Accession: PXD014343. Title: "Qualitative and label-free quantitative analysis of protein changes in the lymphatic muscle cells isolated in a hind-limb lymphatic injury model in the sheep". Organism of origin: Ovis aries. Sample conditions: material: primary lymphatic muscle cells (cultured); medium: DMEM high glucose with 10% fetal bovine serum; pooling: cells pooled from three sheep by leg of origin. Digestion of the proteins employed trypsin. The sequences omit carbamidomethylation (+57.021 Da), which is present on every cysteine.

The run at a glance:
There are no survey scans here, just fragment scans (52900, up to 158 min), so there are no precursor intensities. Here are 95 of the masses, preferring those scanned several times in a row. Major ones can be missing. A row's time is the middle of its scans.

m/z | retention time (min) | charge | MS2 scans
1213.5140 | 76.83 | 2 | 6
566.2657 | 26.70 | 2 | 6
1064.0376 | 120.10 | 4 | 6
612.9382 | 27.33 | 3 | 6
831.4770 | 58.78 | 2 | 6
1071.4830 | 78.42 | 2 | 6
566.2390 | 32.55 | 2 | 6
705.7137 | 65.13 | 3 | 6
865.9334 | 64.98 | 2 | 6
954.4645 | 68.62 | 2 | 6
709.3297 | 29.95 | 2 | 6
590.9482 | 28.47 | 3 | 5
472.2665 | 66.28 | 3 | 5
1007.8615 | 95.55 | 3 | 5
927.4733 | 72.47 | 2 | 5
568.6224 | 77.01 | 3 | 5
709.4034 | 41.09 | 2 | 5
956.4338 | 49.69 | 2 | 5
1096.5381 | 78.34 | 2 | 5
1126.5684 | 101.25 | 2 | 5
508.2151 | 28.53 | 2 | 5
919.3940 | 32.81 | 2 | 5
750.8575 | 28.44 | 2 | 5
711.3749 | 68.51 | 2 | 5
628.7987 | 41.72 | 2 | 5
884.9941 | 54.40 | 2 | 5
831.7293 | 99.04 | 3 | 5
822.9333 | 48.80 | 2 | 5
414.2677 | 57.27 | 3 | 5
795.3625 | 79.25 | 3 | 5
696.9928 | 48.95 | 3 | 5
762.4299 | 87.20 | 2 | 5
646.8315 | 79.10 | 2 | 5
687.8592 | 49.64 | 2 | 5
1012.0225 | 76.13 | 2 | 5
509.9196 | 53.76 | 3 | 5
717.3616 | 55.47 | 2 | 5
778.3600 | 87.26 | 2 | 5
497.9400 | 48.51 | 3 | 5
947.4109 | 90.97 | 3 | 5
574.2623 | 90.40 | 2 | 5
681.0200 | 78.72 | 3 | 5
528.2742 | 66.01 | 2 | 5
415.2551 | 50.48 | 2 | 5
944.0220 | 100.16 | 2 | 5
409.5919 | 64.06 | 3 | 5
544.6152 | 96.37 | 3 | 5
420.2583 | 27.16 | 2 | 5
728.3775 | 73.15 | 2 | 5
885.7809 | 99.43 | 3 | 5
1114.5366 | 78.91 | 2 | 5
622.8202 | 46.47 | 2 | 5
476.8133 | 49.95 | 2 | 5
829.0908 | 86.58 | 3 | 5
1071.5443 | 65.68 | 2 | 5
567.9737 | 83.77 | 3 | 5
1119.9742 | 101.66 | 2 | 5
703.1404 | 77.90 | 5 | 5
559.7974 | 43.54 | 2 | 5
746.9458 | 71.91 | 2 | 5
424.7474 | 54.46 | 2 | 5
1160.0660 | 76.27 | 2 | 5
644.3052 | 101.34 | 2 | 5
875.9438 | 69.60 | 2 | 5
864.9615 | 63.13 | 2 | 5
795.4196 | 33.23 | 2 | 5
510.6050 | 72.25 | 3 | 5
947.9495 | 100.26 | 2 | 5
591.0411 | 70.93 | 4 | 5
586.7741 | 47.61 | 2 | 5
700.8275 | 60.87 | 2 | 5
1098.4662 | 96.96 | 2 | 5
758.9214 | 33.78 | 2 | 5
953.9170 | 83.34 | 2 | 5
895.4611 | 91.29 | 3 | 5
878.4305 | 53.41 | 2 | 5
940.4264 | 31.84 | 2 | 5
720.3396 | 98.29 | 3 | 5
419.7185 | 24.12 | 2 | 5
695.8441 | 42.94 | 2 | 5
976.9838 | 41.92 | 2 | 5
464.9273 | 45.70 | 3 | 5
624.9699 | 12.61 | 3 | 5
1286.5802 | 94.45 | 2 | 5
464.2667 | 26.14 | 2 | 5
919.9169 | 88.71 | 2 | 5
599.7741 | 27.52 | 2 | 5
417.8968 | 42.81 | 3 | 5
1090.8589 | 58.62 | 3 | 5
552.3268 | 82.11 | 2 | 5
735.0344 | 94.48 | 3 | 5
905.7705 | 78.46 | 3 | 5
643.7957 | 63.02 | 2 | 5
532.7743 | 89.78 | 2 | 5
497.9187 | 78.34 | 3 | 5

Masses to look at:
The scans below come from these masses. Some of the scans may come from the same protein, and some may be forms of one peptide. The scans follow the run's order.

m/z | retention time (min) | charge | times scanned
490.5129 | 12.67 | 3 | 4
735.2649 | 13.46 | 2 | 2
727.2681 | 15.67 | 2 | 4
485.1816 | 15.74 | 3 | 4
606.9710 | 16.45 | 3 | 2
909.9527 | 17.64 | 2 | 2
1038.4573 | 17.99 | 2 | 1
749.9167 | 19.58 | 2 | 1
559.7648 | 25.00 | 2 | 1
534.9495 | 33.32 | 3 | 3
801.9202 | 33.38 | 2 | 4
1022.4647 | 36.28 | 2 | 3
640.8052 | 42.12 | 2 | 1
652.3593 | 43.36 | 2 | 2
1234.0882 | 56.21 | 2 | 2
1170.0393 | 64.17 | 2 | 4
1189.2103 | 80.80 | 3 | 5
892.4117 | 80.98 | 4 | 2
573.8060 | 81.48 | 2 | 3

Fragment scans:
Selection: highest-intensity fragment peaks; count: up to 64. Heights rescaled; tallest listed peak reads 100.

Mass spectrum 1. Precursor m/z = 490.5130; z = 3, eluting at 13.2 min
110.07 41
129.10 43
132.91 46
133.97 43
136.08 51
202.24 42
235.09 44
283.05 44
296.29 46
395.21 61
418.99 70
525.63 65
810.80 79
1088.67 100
Peak assignments:
* 395.21 = y3
* 136.08 = immonium Y
* 110.07 = immonium H
Proposed peptide: M(ox)DCHECPEGYR - 55%
From: Filamin A (FLNA, A0AC11E040), if the peptide is right

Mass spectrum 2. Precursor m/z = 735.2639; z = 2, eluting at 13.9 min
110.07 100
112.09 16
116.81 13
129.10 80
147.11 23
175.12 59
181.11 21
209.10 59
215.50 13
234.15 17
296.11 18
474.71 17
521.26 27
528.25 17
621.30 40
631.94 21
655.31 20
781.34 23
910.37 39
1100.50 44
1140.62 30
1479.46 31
Peak assignments:
* 110.07 = immonium H
* 175.12 = y1
* 621.30 = y5
* 910.37 = y7
* 781.34 = y6
* 112.09 = immonium R-NH3
Proposed peptide: M(ox)DCHECPEGYR - 90%
From: Filamin A (FLNA, A0AC11E040)

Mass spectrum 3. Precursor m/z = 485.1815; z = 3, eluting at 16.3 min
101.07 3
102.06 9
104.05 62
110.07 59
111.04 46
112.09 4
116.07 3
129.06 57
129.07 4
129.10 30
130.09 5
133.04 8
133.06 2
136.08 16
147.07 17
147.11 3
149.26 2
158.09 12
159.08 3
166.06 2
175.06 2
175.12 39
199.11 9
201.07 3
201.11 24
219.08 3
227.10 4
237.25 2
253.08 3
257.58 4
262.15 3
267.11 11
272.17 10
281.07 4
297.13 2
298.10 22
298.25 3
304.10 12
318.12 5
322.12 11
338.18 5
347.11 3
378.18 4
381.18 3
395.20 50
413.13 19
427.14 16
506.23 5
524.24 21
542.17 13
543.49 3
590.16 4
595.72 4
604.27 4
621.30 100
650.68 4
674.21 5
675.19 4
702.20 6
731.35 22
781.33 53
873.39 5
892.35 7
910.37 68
Compared with scan 2, the neutral mass is about 15.99 Da lighter. The peaks in common include that scan's y1, y5, y6 and y7.
Peak assignments:
* 621.30 = y5
* 910.37 = y7
* 104.05 = immonium M
* 110.07 = immonium H
* 781.33 = y6
* 395.20 = y3
* 175.12 = y1
* 298.10 = internal CH
* 413.13 = internal DCH
* 427.14 = internal CHE
* 136.08 = immonium Y
* 542.17 = internal DCHE
* 158.09 = y1-NH3
* 267.11 = internal HE
* 102.06 = immonium E
* 199.11 = internal PE-CO
* 133.04 = immonium C(cam)
* 892.35 = y7-H2O
* 338.18 = y2
* 604.27 = y5-NH3
* 378.18 = y3-NH3
* 227.10 = internal PE
* 595.72 = y9-NH3++
* 112.09 = immonium R-NH3
* 219.08 = a2
Proposed peptide: MDCHECPEGYR - 99%
From: Filamin A (FLNA, A0AC11E040)

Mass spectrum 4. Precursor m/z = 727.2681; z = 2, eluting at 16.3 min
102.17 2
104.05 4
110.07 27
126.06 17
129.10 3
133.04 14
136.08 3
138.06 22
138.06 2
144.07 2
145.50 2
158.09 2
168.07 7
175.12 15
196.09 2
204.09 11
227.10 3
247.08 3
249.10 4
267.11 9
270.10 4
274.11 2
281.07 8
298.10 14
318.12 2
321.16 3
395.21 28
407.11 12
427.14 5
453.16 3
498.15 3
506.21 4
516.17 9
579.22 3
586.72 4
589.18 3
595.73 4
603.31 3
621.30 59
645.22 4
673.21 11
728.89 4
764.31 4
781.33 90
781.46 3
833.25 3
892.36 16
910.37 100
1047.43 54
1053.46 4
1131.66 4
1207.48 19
Same neutral mass as scan 3, at another charge and at about the same time. The peaks in common include scan 3's y1, y3, y5, y6 and y7.
Peak assignments:
* 910.37 = y7
* 781.33 = y6
* 621.30 = y5
* 1047.43 = y8
* 395.21 = y3
* 110.07 = immonium H
* 1207.48 = y9
* 892.36 = y7-H2O
* 175.12 = y1
* 298.10 = internal CH
* 133.04 = immonium C(cam)
* 407.11 = b3
* 673.21 = b5
* 267.11 = internal HE
* 427.14 = internal CHE
* 595.73 = y9-NH3++
* 764.31 = y6-NH3
* 104.05 = immonium M
* 270.10 = internal CH-CO
* 645.22 = a5
* 249.10 = internal HE-H2O
* 136.08 = immonium Y
* 833.25 = b6
* 247.08 = b2
* 321.16 = y2-NH3
* 227.10 = internal PE
* 158.09 = y1-NH3
Proposed peptide: MDCHECPEGYR - 99%
From: Filamin A (FLNA, A0AC11E040)

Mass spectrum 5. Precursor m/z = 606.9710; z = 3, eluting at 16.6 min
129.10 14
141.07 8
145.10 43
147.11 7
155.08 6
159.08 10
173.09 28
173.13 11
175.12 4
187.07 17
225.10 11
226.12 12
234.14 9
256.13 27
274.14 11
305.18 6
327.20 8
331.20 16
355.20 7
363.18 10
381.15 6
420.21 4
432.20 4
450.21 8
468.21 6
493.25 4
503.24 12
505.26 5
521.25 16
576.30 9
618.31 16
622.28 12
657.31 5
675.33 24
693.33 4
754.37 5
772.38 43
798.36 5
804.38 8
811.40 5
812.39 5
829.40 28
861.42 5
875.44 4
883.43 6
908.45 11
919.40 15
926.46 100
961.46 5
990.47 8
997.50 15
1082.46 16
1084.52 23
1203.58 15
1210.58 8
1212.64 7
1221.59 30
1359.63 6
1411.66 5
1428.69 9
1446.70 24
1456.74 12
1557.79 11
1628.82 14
Peak assignments:
* 926.46 = y10
* 145.10 = a2
* 772.38 = y8
* 1221.59 = y13
* 829.40 = y9
* 173.09 = b2
* 256.13 = b3-H2O
* 1446.70 = y15
* 675.33 = y7
* 1084.52 = y12
* 187.07 = internal DA
* 521.25 = internal PQHSA
* 618.31 = y6
* 997.50 = y11
* 1203.58 = y13-H2O
* 129.10 = y1-H2O
* 226.12 = internal PQ
* 225.10 = internal HS
* 274.14 = b3
* 908.45 = y10-H2O
* 159.08 = internal SA
* 363.18 = internal PQH
* 234.14 = y2
* 1428.69 = y15-H2O
* 450.21 = internal PQHS
* 141.07 = internal SA-H2O
* 355.20 = b4-H2O
* 147.11 = y1
* 305.18 = y3
* 155.08 = b2-H2O
* 468.21 = internal PGPTD
* 657.31 = y7-H2O
* 811.40 = y9-H2O
* 754.37 = y8-H2O
* 875.44 = b9-H2O
* 420.21 = y4
Proposed peptide: TATVPQHSAPGPGPTDASK - 99%
From: Filamin A (FLNA, A0AC11E040)

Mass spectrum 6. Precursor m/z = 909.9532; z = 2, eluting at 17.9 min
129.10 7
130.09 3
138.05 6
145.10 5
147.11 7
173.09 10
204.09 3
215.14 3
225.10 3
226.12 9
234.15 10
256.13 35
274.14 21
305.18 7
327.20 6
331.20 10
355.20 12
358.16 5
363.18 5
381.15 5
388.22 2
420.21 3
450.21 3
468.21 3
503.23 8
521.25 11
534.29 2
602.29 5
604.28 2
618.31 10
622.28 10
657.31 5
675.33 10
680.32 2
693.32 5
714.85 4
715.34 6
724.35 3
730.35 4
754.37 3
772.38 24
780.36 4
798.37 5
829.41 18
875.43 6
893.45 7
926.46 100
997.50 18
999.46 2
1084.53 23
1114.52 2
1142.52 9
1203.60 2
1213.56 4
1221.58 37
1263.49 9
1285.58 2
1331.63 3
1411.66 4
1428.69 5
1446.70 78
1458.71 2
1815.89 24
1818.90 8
Same neutral mass as scan 5, at another charge. Recurring here: scan 5's y7, y8, y9, y10, y11, y12, y13 and y15.
Peak assignments:
* 926.46 = y10
* 1446.70 = y15
* 1221.58 = y13
* 256.13 = b3-H2O
* 772.38 = y8
* 1084.53 = y12
* 274.14 = b3
* 997.50 = y11
* 829.41 = y9
* 355.20 = b4-H2O
* 521.25 = internal PQHSA
* 234.15 = y2
* 173.09 = b2
* 675.33 = y7
* 618.31 = y6
* 226.12 = internal PQ
* 1818.90 = p
* 893.45 = b9
* 147.11 = y1
* 305.18 = y3
* 129.10 = y1-H2O
* 715.34 = y15-NH3++
* 875.43 = b9-H2O
* 602.29 = y13-H2O++
* 363.18 = internal PQH
* 1428.69 = y15-H2O
* 145.10 = a2
* 714.85 = y15-H2O++
* 225.10 = internal HS
* 468.21 = internal PGPTD
* 450.21 = internal PQHS
* 754.37 = y8-H2O
* 130.09 = y1-NH3
* 1331.63 = y14-H2O
* 420.21 = y4
Proposed peptide: TATVPQHSAPGPGPTDASK - 99%
From: Filamin A (FLNA, A0AC11E040)

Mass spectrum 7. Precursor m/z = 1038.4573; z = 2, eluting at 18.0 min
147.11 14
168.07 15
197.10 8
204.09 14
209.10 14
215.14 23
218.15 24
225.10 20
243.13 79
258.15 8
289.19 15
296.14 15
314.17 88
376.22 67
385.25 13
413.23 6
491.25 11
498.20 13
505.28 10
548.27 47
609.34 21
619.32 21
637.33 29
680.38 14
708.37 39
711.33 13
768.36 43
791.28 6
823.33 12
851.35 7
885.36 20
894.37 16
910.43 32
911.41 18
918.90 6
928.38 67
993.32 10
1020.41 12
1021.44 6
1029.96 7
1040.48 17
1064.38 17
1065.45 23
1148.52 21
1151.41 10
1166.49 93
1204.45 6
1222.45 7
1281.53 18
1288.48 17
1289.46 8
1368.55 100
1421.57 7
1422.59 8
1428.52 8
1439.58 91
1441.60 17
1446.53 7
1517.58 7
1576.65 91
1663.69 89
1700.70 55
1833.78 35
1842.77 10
Peak assignments:
* 1368.55 = y13
* 1166.49 = y11
* 1439.58 = y14
* 1576.65 = y15
* 1663.69 = y16
* 314.17 = b3
* 243.13 = b2
* 928.38 = y9
* 376.22 = y4
* 1700.70 = b16
* 548.27 = y6
* 768.36 = y8
* 708.37 = b7
* 1833.78 = y18
* 910.43 = b9
* 637.33 = b6
* 218.15 = y2
* 1065.45 = y10
* 215.14 = a2
* 609.34 = a6
* 619.32 = b6-H2O
* 885.36 = b17-H2O++
* 225.10 = internal SH
* 1281.53 = y12
* 894.37 = b17++
* 296.14 = internal SHA
* 289.19 = y3
* 680.38 = a7
* 147.11 = y1
* 209.10 = internal HA
* 711.33 = y7
* 385.25 = a4
* 823.33 = y16-H2O++
* 491.25 = y5
* 197.10 = internal SH-CO
* 258.15 = internal AVS
* 1029.96 = p-NH3++
* 1421.57 = y14-H2O
* 413.23 = b4
Proposed peptide: LEAVSHASDTHCGYGDSAAK - 99%
From: Adenylyl cyclase-associated protein (JEQ12_000182, A0A836APE0)

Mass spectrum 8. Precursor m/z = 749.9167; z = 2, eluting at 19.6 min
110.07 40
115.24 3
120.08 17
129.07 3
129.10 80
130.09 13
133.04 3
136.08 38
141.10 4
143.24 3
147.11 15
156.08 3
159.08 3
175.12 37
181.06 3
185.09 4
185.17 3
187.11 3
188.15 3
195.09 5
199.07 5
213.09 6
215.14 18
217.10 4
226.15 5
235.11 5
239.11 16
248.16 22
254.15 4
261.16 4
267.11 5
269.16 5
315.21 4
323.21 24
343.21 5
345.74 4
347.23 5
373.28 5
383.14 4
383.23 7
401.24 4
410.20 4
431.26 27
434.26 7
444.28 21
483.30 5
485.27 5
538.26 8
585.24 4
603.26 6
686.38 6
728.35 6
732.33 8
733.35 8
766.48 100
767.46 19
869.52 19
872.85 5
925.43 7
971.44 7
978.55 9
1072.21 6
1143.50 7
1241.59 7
Peak assignments:
* 766.48 = y7
* 129.10 = y1-H2O
* 323.21 = internal PPK
* 248.16 = y2
* 444.28 = y4
* 120.08 = immonium F
* 147.11 = y1
* 130.09 = y1-NH3
* 978.55 = y9
* 733.35 = b7
* 235.11 = b2
* 347.23 = y3
* 217.10 = b2-H2O
Proposed peptide: FSASKPDPPKPVTK - 99%
From: Adenylyl cyclase-associated protein (JEQ12_000182, A0A836APE0)

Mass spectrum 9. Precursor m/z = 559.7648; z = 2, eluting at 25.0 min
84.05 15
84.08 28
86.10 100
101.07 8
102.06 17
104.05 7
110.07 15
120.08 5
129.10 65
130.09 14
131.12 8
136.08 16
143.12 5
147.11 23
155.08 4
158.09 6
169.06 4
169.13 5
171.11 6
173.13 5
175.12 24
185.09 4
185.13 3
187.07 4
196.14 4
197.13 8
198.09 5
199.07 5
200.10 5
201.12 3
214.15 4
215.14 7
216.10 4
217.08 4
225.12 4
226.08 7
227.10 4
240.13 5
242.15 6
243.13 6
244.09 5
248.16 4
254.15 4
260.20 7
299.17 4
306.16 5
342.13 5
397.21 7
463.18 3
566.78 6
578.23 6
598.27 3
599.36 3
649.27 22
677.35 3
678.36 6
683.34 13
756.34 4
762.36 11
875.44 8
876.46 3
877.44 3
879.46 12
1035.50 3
Peak assignments:
* 86.10 = immonium L/I
* 175.12 = y1
* 649.27 = y5
* 84.05 = immonium Q-NH3
* 762.36 = y6
* 875.44 = y7
* 101.07 = a1
* 226.08 = b2-H2O
* 158.09 = y1-NH3
* 578.23 = y4
* 244.09 = b2
* 216.10 = a2
Proposed peptide: QDLLAQCDR - 99%
From: Vinculin (JEQ12_012988, A0A6P7DH72)

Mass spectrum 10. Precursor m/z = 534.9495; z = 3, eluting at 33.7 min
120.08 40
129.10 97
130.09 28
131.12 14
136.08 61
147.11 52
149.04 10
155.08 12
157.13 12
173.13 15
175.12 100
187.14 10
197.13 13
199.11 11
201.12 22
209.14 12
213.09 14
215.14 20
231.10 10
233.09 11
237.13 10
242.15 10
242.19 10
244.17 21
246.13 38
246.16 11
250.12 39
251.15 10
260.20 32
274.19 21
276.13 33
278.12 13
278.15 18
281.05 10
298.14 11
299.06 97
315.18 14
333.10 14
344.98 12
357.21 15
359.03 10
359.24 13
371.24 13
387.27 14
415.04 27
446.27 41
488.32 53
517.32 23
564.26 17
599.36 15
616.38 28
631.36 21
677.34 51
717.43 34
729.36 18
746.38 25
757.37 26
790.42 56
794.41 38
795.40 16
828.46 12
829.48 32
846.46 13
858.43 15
Peak assignments:
* 175.12 = y1
* 488.32 = y4
* 717.43 = y6
* 616.38 = y5
* 757.37 = b7
* 274.19 = y2
* 729.36 = y13-NH3++
* 357.21 = b3
* 599.36 = y5-NH3
* 387.27 = y3
* 846.46 = y7
* 828.46 = y7-H2O
* 242.19 = b2
Proposed peptide: KLDPSSEETQTLVR - 99%
From: Eukaryotic translation elongation factor 1 gamma (EEF1G, A0AC11C5R4)

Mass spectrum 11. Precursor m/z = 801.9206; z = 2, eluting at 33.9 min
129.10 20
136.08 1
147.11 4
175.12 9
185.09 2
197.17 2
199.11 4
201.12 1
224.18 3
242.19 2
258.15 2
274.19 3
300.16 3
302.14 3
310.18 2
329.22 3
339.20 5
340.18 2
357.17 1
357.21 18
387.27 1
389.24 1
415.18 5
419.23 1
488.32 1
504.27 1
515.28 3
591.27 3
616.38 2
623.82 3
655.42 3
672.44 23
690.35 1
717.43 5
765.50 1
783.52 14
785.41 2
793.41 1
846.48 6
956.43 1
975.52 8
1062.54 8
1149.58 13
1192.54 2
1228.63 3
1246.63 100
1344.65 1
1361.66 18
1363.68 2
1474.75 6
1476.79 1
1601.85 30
Same neutral mass as scan 10, in a different charge state and at about the same time. Shared peaks include scan 10's b3, y1, y2, y3, y4, y5, y6 and y7.
Peak assignments:
* 1246.63 = y11
* 1361.66 = y12
* 357.21 = b3
* 1149.58 = y10
* 175.12 = y1
* 1062.54 = y9
* 975.52 = y8
* 1474.75 = y13
* 846.48 = y7
* 717.43 = y6
* 339.20 = b3-H2O
* 623.82 = y11++
* 1228.63 = y11-H2O
* 274.19 = y2
* 329.22 = a3
* 224.18 = b2-H2O
* 242.19 = b2
* 185.09 = internal PS
* 616.38 = y5
* 340.18 = b3-NH3
* 793.41 = p-NH3++
* 387.27 = y3
* 488.32 = y4
Proposed peptide: KLDPSSEETQTLVR - 99%
From: Eukaryotic translation elongation factor 1 gamma (EEF1G, A0AC11C5R4)

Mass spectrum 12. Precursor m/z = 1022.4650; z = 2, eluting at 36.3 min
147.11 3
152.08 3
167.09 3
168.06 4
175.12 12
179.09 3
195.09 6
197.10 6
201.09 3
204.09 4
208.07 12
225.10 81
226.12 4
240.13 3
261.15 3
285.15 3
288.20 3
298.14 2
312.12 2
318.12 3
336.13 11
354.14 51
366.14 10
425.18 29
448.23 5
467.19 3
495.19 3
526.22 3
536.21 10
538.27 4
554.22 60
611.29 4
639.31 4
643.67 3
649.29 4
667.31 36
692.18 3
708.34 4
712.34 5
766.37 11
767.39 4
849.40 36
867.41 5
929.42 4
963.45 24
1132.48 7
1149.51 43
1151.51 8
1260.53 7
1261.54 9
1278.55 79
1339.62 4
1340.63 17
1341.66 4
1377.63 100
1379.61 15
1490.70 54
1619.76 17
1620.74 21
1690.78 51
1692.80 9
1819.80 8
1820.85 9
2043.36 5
Peak assignments:
* 1377.63 = y11
* 225.10 = b2
* 1278.55 = y10
* 554.22 = b5
* 1490.70 = y12
* 354.14 = b3
* 1690.78 = y14
* 1149.51 = y9
* 667.31 = b6
* 849.40 = y6
* 425.18 = b4
* 963.45 = y7
* 1619.76 = y13
* 175.12 = y1
* 336.13 = b3-H2O
* 766.37 = b7
* 536.21 = b5-H2O
* 1261.54 = y10-NH3
* 1819.80 = y15
* 1260.53 = y10-H2O
* 1132.48 = y9-NH3
* 197.10 = a2
* 712.34 = y5
* 448.23 = y3
* 611.29 = y4
* 639.31 = a6
* 649.29 = b6-H2O
* 201.09 = internal EA
* 288.20 = y2
* 526.22 = a5
Proposed peptide: SHEAEIVEGENHTYCIR - 99%
From: Filamin A (FLNA, A0AC11E040)

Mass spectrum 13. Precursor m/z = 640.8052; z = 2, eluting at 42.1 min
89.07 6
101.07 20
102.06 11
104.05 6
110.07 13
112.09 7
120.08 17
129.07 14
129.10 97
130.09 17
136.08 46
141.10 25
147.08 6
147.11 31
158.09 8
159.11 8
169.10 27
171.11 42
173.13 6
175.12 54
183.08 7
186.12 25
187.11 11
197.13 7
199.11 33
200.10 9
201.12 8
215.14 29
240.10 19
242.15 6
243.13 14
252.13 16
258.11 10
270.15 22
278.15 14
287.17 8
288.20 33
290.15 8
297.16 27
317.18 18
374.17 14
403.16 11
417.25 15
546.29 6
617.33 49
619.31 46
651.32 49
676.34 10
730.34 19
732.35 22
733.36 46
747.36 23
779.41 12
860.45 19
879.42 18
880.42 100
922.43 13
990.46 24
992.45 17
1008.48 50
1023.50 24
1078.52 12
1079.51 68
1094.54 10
Peak assignments:
* 175.12 = y1
* 136.08 = immonium Y
* 1023.50 = y8
* 747.36 = y6
* 101.07 = immonium Q
* 730.34 = y6-NH3
* 240.10 = b2-H2O
* 860.45 = y7
* 403.16 = b3-H2O
* 102.06 = a1
* 258.11 = b2
* 290.15 = y2
* 158.09 = y1-NH3
* 112.09 = immonium R-NH3
Proposed peptide: EQYLQSIEDR - 90%
From: Succinate dehydrogenase complex iron sulfur subunit B (SDHB, A0AC11BNX3)

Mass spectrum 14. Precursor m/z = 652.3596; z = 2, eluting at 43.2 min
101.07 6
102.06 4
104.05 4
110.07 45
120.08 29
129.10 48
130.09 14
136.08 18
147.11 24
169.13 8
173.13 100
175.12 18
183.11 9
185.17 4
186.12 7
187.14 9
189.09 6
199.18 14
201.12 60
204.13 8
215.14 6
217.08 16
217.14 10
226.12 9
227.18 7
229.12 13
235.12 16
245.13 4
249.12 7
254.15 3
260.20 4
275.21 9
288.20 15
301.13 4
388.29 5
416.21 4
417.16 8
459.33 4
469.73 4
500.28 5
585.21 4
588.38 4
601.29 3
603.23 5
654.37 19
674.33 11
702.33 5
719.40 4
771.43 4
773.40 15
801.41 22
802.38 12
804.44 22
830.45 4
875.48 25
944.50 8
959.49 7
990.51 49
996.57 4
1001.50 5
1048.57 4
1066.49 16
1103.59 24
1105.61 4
Peak assignments:
* 173.13 = a2
* 201.12 = b2
* 990.51 = y9
* 129.10 = y1-H2O
* 875.48 = y8
* 1103.59 = y10
* 147.11 = y1
* 804.44 = y7
* 217.08 = internal SE
* 130.09 = y1-NH3
* 199.18 = internal LL-CO
* 229.12 = internal LD
* 275.21 = y2
* 183.11 = b2-H2O
* 417.16 = internal ASEE
* 227.18 = internal LL
* 189.09 = internal SE-CO
* 388.29 = y3
* 588.38 = y5
* 102.06 = immonium E
* 459.33 = y4
Proposed peptide: SLLDASEEAIKK - 99%
From: Vinculin (JEQ12_012988, A0A6P7DH72)

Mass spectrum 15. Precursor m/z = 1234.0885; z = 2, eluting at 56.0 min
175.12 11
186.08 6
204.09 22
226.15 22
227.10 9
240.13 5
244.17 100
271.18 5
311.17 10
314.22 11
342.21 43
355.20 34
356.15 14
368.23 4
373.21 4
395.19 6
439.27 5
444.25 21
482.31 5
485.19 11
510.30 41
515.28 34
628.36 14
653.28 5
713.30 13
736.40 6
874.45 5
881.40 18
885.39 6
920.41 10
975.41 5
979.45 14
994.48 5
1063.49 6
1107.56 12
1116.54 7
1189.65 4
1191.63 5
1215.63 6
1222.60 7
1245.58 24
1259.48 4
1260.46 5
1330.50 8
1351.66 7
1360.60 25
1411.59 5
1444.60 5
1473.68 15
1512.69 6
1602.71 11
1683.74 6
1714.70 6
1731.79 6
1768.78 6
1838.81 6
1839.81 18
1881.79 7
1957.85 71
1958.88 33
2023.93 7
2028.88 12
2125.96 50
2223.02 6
Peak assignments:
* 244.17 = y2
* 1957.85 = y17
* 2125.96 = y19
* 342.21 = b4
* 510.30 = b6
* 515.28 = y5
* 355.20 = y3-H2O
* 1360.60 = y12
* 1245.58 = y11
* 226.15 = y2-H2O
* 444.25 = y4
* 1839.81 = b17
* 1473.68 = y13
* 356.15 = internal PEE
* 979.45 = y17++
* 628.36 = y6
* 713.30 = internal PEEELD
* 2028.88 = y18
* 1107.56 = b11
* 485.19 = internal PEEE
* 1602.71 = y14
* 314.22 = a4
* 920.41 = b17++
* 311.17 = internal AAAP
* 227.10 = internal PE
* 1222.60 = b12
* 1116.54 = y10
* 1351.66 = b13
* 2023.93 = b19
* 1731.79 = y15
* 736.40 = b8
* 1063.49 = y19++
* 1768.78 = b16
* 395.19 = internal PAPE
* 240.13 = internal AAP
* 482.31 = a6
* 271.18 = b3
* 653.28 = internal PAPEEE
* 994.48 = b10
* 439.27 = b5
* 373.21 = y3
Proposed peptide: KAAAPAPEEELDECEQALAAEPK - 99%
From: Eukaryotic translation elongation factor 1 gamma (EEF1G, A0AC11C5R4)

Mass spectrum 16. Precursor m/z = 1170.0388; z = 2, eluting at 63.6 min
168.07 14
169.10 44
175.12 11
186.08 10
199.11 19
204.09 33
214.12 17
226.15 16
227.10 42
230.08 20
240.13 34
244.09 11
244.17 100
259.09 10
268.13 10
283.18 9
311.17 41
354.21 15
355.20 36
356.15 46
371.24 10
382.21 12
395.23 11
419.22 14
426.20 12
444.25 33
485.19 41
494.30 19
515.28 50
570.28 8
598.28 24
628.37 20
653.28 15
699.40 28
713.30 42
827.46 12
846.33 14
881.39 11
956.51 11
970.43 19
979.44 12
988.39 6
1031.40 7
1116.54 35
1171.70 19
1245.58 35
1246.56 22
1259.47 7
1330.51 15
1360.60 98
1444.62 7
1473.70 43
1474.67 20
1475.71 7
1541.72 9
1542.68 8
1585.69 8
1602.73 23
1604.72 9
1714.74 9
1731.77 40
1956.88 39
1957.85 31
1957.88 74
Compared with scan 15, this peptide measures about 128.10 Da lighter. Recurring here: that scan's y10, y11, y12, y13, y14, y15, y17 and y17++. Moved by the same mass: scan 15's b4 to 214.12 (b3 here), b5 to 311.17 (b4 here), b6 to 382.21 (b5 here).
Peak assignments:
* 244.17 = y2
* 1360.60 = y12
* 1957.88 = y17
* 515.28 = y5
* 356.15 = internal PEE
* 169.10 = internal AP
* 1473.70 = y13
* 713.30 = internal PEEELD
* 227.10 = internal PE
* 485.19 = internal PEEE
* 311.17 = b4
* 1731.77 = y15
* 355.20 = y3-H2O
* 1245.58 = y11
* 1116.54 = y10
* 240.13 = internal AAP
* 444.25 = y4
* 699.40 = y7
* 598.28 = internal PEEEL
* 1602.73 = y14
* 628.37 = y6
* 970.43 = y17-H2O++
* 199.11 = internal PE-CO
* 214.12 = b3
* 226.15 = y2-H2O
* 354.21 = a5
* 653.28 = internal PAPEEE
* 827.46 = y8
* 979.44 = y17++
* 382.21 = b5
* 956.51 = y9
* 259.09 = internal EE
* 1714.74 = y15-NH3
* 283.18 = a4
* 1585.69 = y14-NH3
Proposed peptide: AAAPAPEEELDECEQALAAEPK - 99%
From: Eukaryotic translation elongation factor 1 gamma (EEF1G, A0AC11C5R4)

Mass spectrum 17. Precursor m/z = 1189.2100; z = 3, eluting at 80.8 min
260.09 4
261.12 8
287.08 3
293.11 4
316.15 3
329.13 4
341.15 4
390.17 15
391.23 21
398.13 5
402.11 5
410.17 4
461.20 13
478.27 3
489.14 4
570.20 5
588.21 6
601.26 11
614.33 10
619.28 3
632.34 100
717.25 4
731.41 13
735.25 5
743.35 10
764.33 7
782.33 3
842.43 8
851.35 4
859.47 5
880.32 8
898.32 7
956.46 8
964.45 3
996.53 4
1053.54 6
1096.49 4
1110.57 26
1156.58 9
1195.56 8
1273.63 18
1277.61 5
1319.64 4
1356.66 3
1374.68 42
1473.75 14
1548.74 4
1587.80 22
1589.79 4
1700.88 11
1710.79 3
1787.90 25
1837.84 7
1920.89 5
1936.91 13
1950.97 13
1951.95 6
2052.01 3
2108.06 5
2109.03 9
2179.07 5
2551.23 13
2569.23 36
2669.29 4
Peak assignments:
* 632.34 = y6
* 1374.68 = y13
* 2569.23 = y24
* 1110.57 = y11
* 1787.90 = y17
* 1587.80 = y15
* 391.23 = y3
* 1273.63 = y12
* 390.17 = internal PYE
* 1473.75 = y14
* 2551.23 = y24-H2O
* 461.20 = internal PYEA
* 1950.97 = y18
* 731.41 = y7
* 1700.88 = y16
* 614.33 = y6-H2O
* 2109.03 = y20
* 842.43 = y8-NH3
* 261.12 = internal PY
* 880.32 = b8-H2O
* 898.32 = b8
* 1053.54 = y10
* 588.21 = b6-H2O
* 402.11 = b4-H2O
* 859.47 = y8
* 735.25 = b7
* 717.25 = b7-H2O
* 489.14 = b5-H2O
* 293.11 = internal EY
* 996.53 = y9
* 260.09 = b3
* 1356.66 = y13-H2O
* 316.15 = internal SVE
* 2052.01 = y19
Proposed peptide: DGSCSVEYVPYEAGTYSLNVTYGGHQVPGSPFK - 99%
From: Filamin A (FLNA, A0AC11E040)

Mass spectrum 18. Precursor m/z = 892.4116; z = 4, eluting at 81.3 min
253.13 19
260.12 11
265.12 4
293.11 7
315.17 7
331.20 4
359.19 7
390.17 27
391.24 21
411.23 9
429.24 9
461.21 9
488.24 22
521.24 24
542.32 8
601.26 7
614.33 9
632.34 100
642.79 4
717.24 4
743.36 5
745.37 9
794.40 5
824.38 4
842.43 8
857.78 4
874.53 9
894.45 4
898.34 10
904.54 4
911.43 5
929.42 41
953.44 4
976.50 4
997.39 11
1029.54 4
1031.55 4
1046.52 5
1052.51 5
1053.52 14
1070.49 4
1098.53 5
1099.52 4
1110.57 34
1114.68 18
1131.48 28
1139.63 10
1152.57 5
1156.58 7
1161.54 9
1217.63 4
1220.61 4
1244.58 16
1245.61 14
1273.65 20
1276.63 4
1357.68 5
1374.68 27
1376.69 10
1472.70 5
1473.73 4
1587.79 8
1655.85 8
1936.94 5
Peak assignments:
* 632.34 = y6
* 1110.57 = y11
* 390.17 = internal PYE
* 1374.68 = y13
* 391.24 = y3
* 1273.65 = y12
* 997.39 = b9
* 898.34 = b8
* 614.33 = y6-H2O
* 461.21 = internal PYEA
* 1587.79 = y15
* 842.43 = y8-NH3
* 315.17 = internal SLN
* 1046.52 = y20-NH3++
* 794.40 = y15++
* 1473.73 = y14
* 894.45 = y17++
* 1276.63 = y24-NH3++
* 717.24 = b7-H2O
Proposed peptide: DGSCSVEYVPYEAGTYSLNVTYGGHQVPGSPFK with an M+1 precursor - 90%
From: Filamin A (FLNA, A0AC11E040)

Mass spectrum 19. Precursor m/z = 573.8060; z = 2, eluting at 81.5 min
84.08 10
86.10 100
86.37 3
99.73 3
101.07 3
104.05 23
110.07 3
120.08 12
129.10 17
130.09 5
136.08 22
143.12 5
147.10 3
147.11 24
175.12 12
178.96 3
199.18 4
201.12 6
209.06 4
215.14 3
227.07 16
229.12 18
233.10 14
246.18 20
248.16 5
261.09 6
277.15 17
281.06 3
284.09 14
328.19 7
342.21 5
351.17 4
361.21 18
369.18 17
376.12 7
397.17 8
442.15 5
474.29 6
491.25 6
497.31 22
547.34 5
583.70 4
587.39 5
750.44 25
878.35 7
Peak assignments:
* 86.10 = immonium L/I
* 750.44 = y6
* 147.11 = y1
* 136.08 = immonium Y
* 246.18 = y2
* 229.12 = internal ID
* 361.21 = y3
* 277.15 = internal IY
* 369.18 = a4
* 129.10 = y1-H2O
* 227.07 = b2
* 284.09 = b3
* 84.08 = immonium K-NH3
* 397.17 = b4
* 328.19 = internal IDV
* 474.29 = y4
* 201.12 = internal ID-CO
* 130.09 = y1-NH3
* 209.06 = b2-H2O
Proposed peptide: EN(-nh3)GIYLIDVK - 75%
From: Filamin A (FLNA, A0AC11E040), if the peptide is right

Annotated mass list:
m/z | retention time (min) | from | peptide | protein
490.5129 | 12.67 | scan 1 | M(ox)DCHECPEGYR (uncertain) | FLNA, if the peptide is right
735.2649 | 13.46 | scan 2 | M(ox)DCHECPEGYR | FLNA
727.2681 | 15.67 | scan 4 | MDCHECPEGYR | FLNA
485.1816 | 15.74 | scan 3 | MDCHECPEGYR | FLNA
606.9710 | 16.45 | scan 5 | TATVPQHSAPGPGPTDASK | FLNA
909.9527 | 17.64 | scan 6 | TATVPQHSAPGPGPTDASK | FLNA
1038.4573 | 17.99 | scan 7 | LEAVSHASDTHCGYGDSAAK | Adenylyl cyclase-associated protein (A0A836APE0)
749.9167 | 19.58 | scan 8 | FSASKPDPPKPVTK | Adenylyl cyclase-associated protein (A0A836APE0)
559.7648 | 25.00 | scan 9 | QDLLAQCDR | Vinculin (A0A6P7DH72)
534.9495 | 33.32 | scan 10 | KLDPSSEETQTLVR | EEF1G
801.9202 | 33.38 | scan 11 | KLDPSSEETQTLVR | EEF1G
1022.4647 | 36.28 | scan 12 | SHEAEIVEGENHTYCIR | FLNA
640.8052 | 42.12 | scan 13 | EQYLQSIEDR | SDHB
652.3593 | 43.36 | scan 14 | SLLDASEEAIKK | Vinculin (A0A6P7DH72)
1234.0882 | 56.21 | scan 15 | KAAAPAPEEELDECEQALAAEPK | EEF1G
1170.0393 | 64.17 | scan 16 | AAAPAPEEELDECEQALAAEPK | EEF1G
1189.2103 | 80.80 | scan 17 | DGSCSVEYVPYEAGTYSLNVTYGGHQVPGSPFK | FLNA
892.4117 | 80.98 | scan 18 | DGSCSVEYVPYEAGTYSLNVTYGGHQVPGSPFK with an M+1 precursor | FLNA
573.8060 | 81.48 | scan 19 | EN(-nh3)GIYLIDVK (uncertain) | FLNA, if the peptide is right

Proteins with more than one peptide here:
- Scans 2, 3, 4, 5, 6, 12, 17 and 18: 4 peptides of Filamin A (FLNA, A0AC11E040). These scans cover residues 1467-1499, 2245-2261, 2534-2544 and 2601-2619 of its 2707 residues. Scans 1 and 19 may belong here too.
- Scans 7 and 8: 2 peptides of Adenylyl cyclase-associated protein (JEQ12_000182, A0A836APE0). These scans cover residues 525-544 and 807-820 of its 979 residues.
- Scans 9 and 14: 2 peptides of Vinculin (JEQ12_012988, A0A6P7DH72). These scans cover residues 540-548 and 722-733 of its 1135 residues.
- Scans 10, 11, 15 and 16: 3 peptides of Eukaryotic translation elongation factor 1 gamma (EEF1G, A0AC11C5R4). These scans cover residues 256-278 and 404-417 of its 440 residues.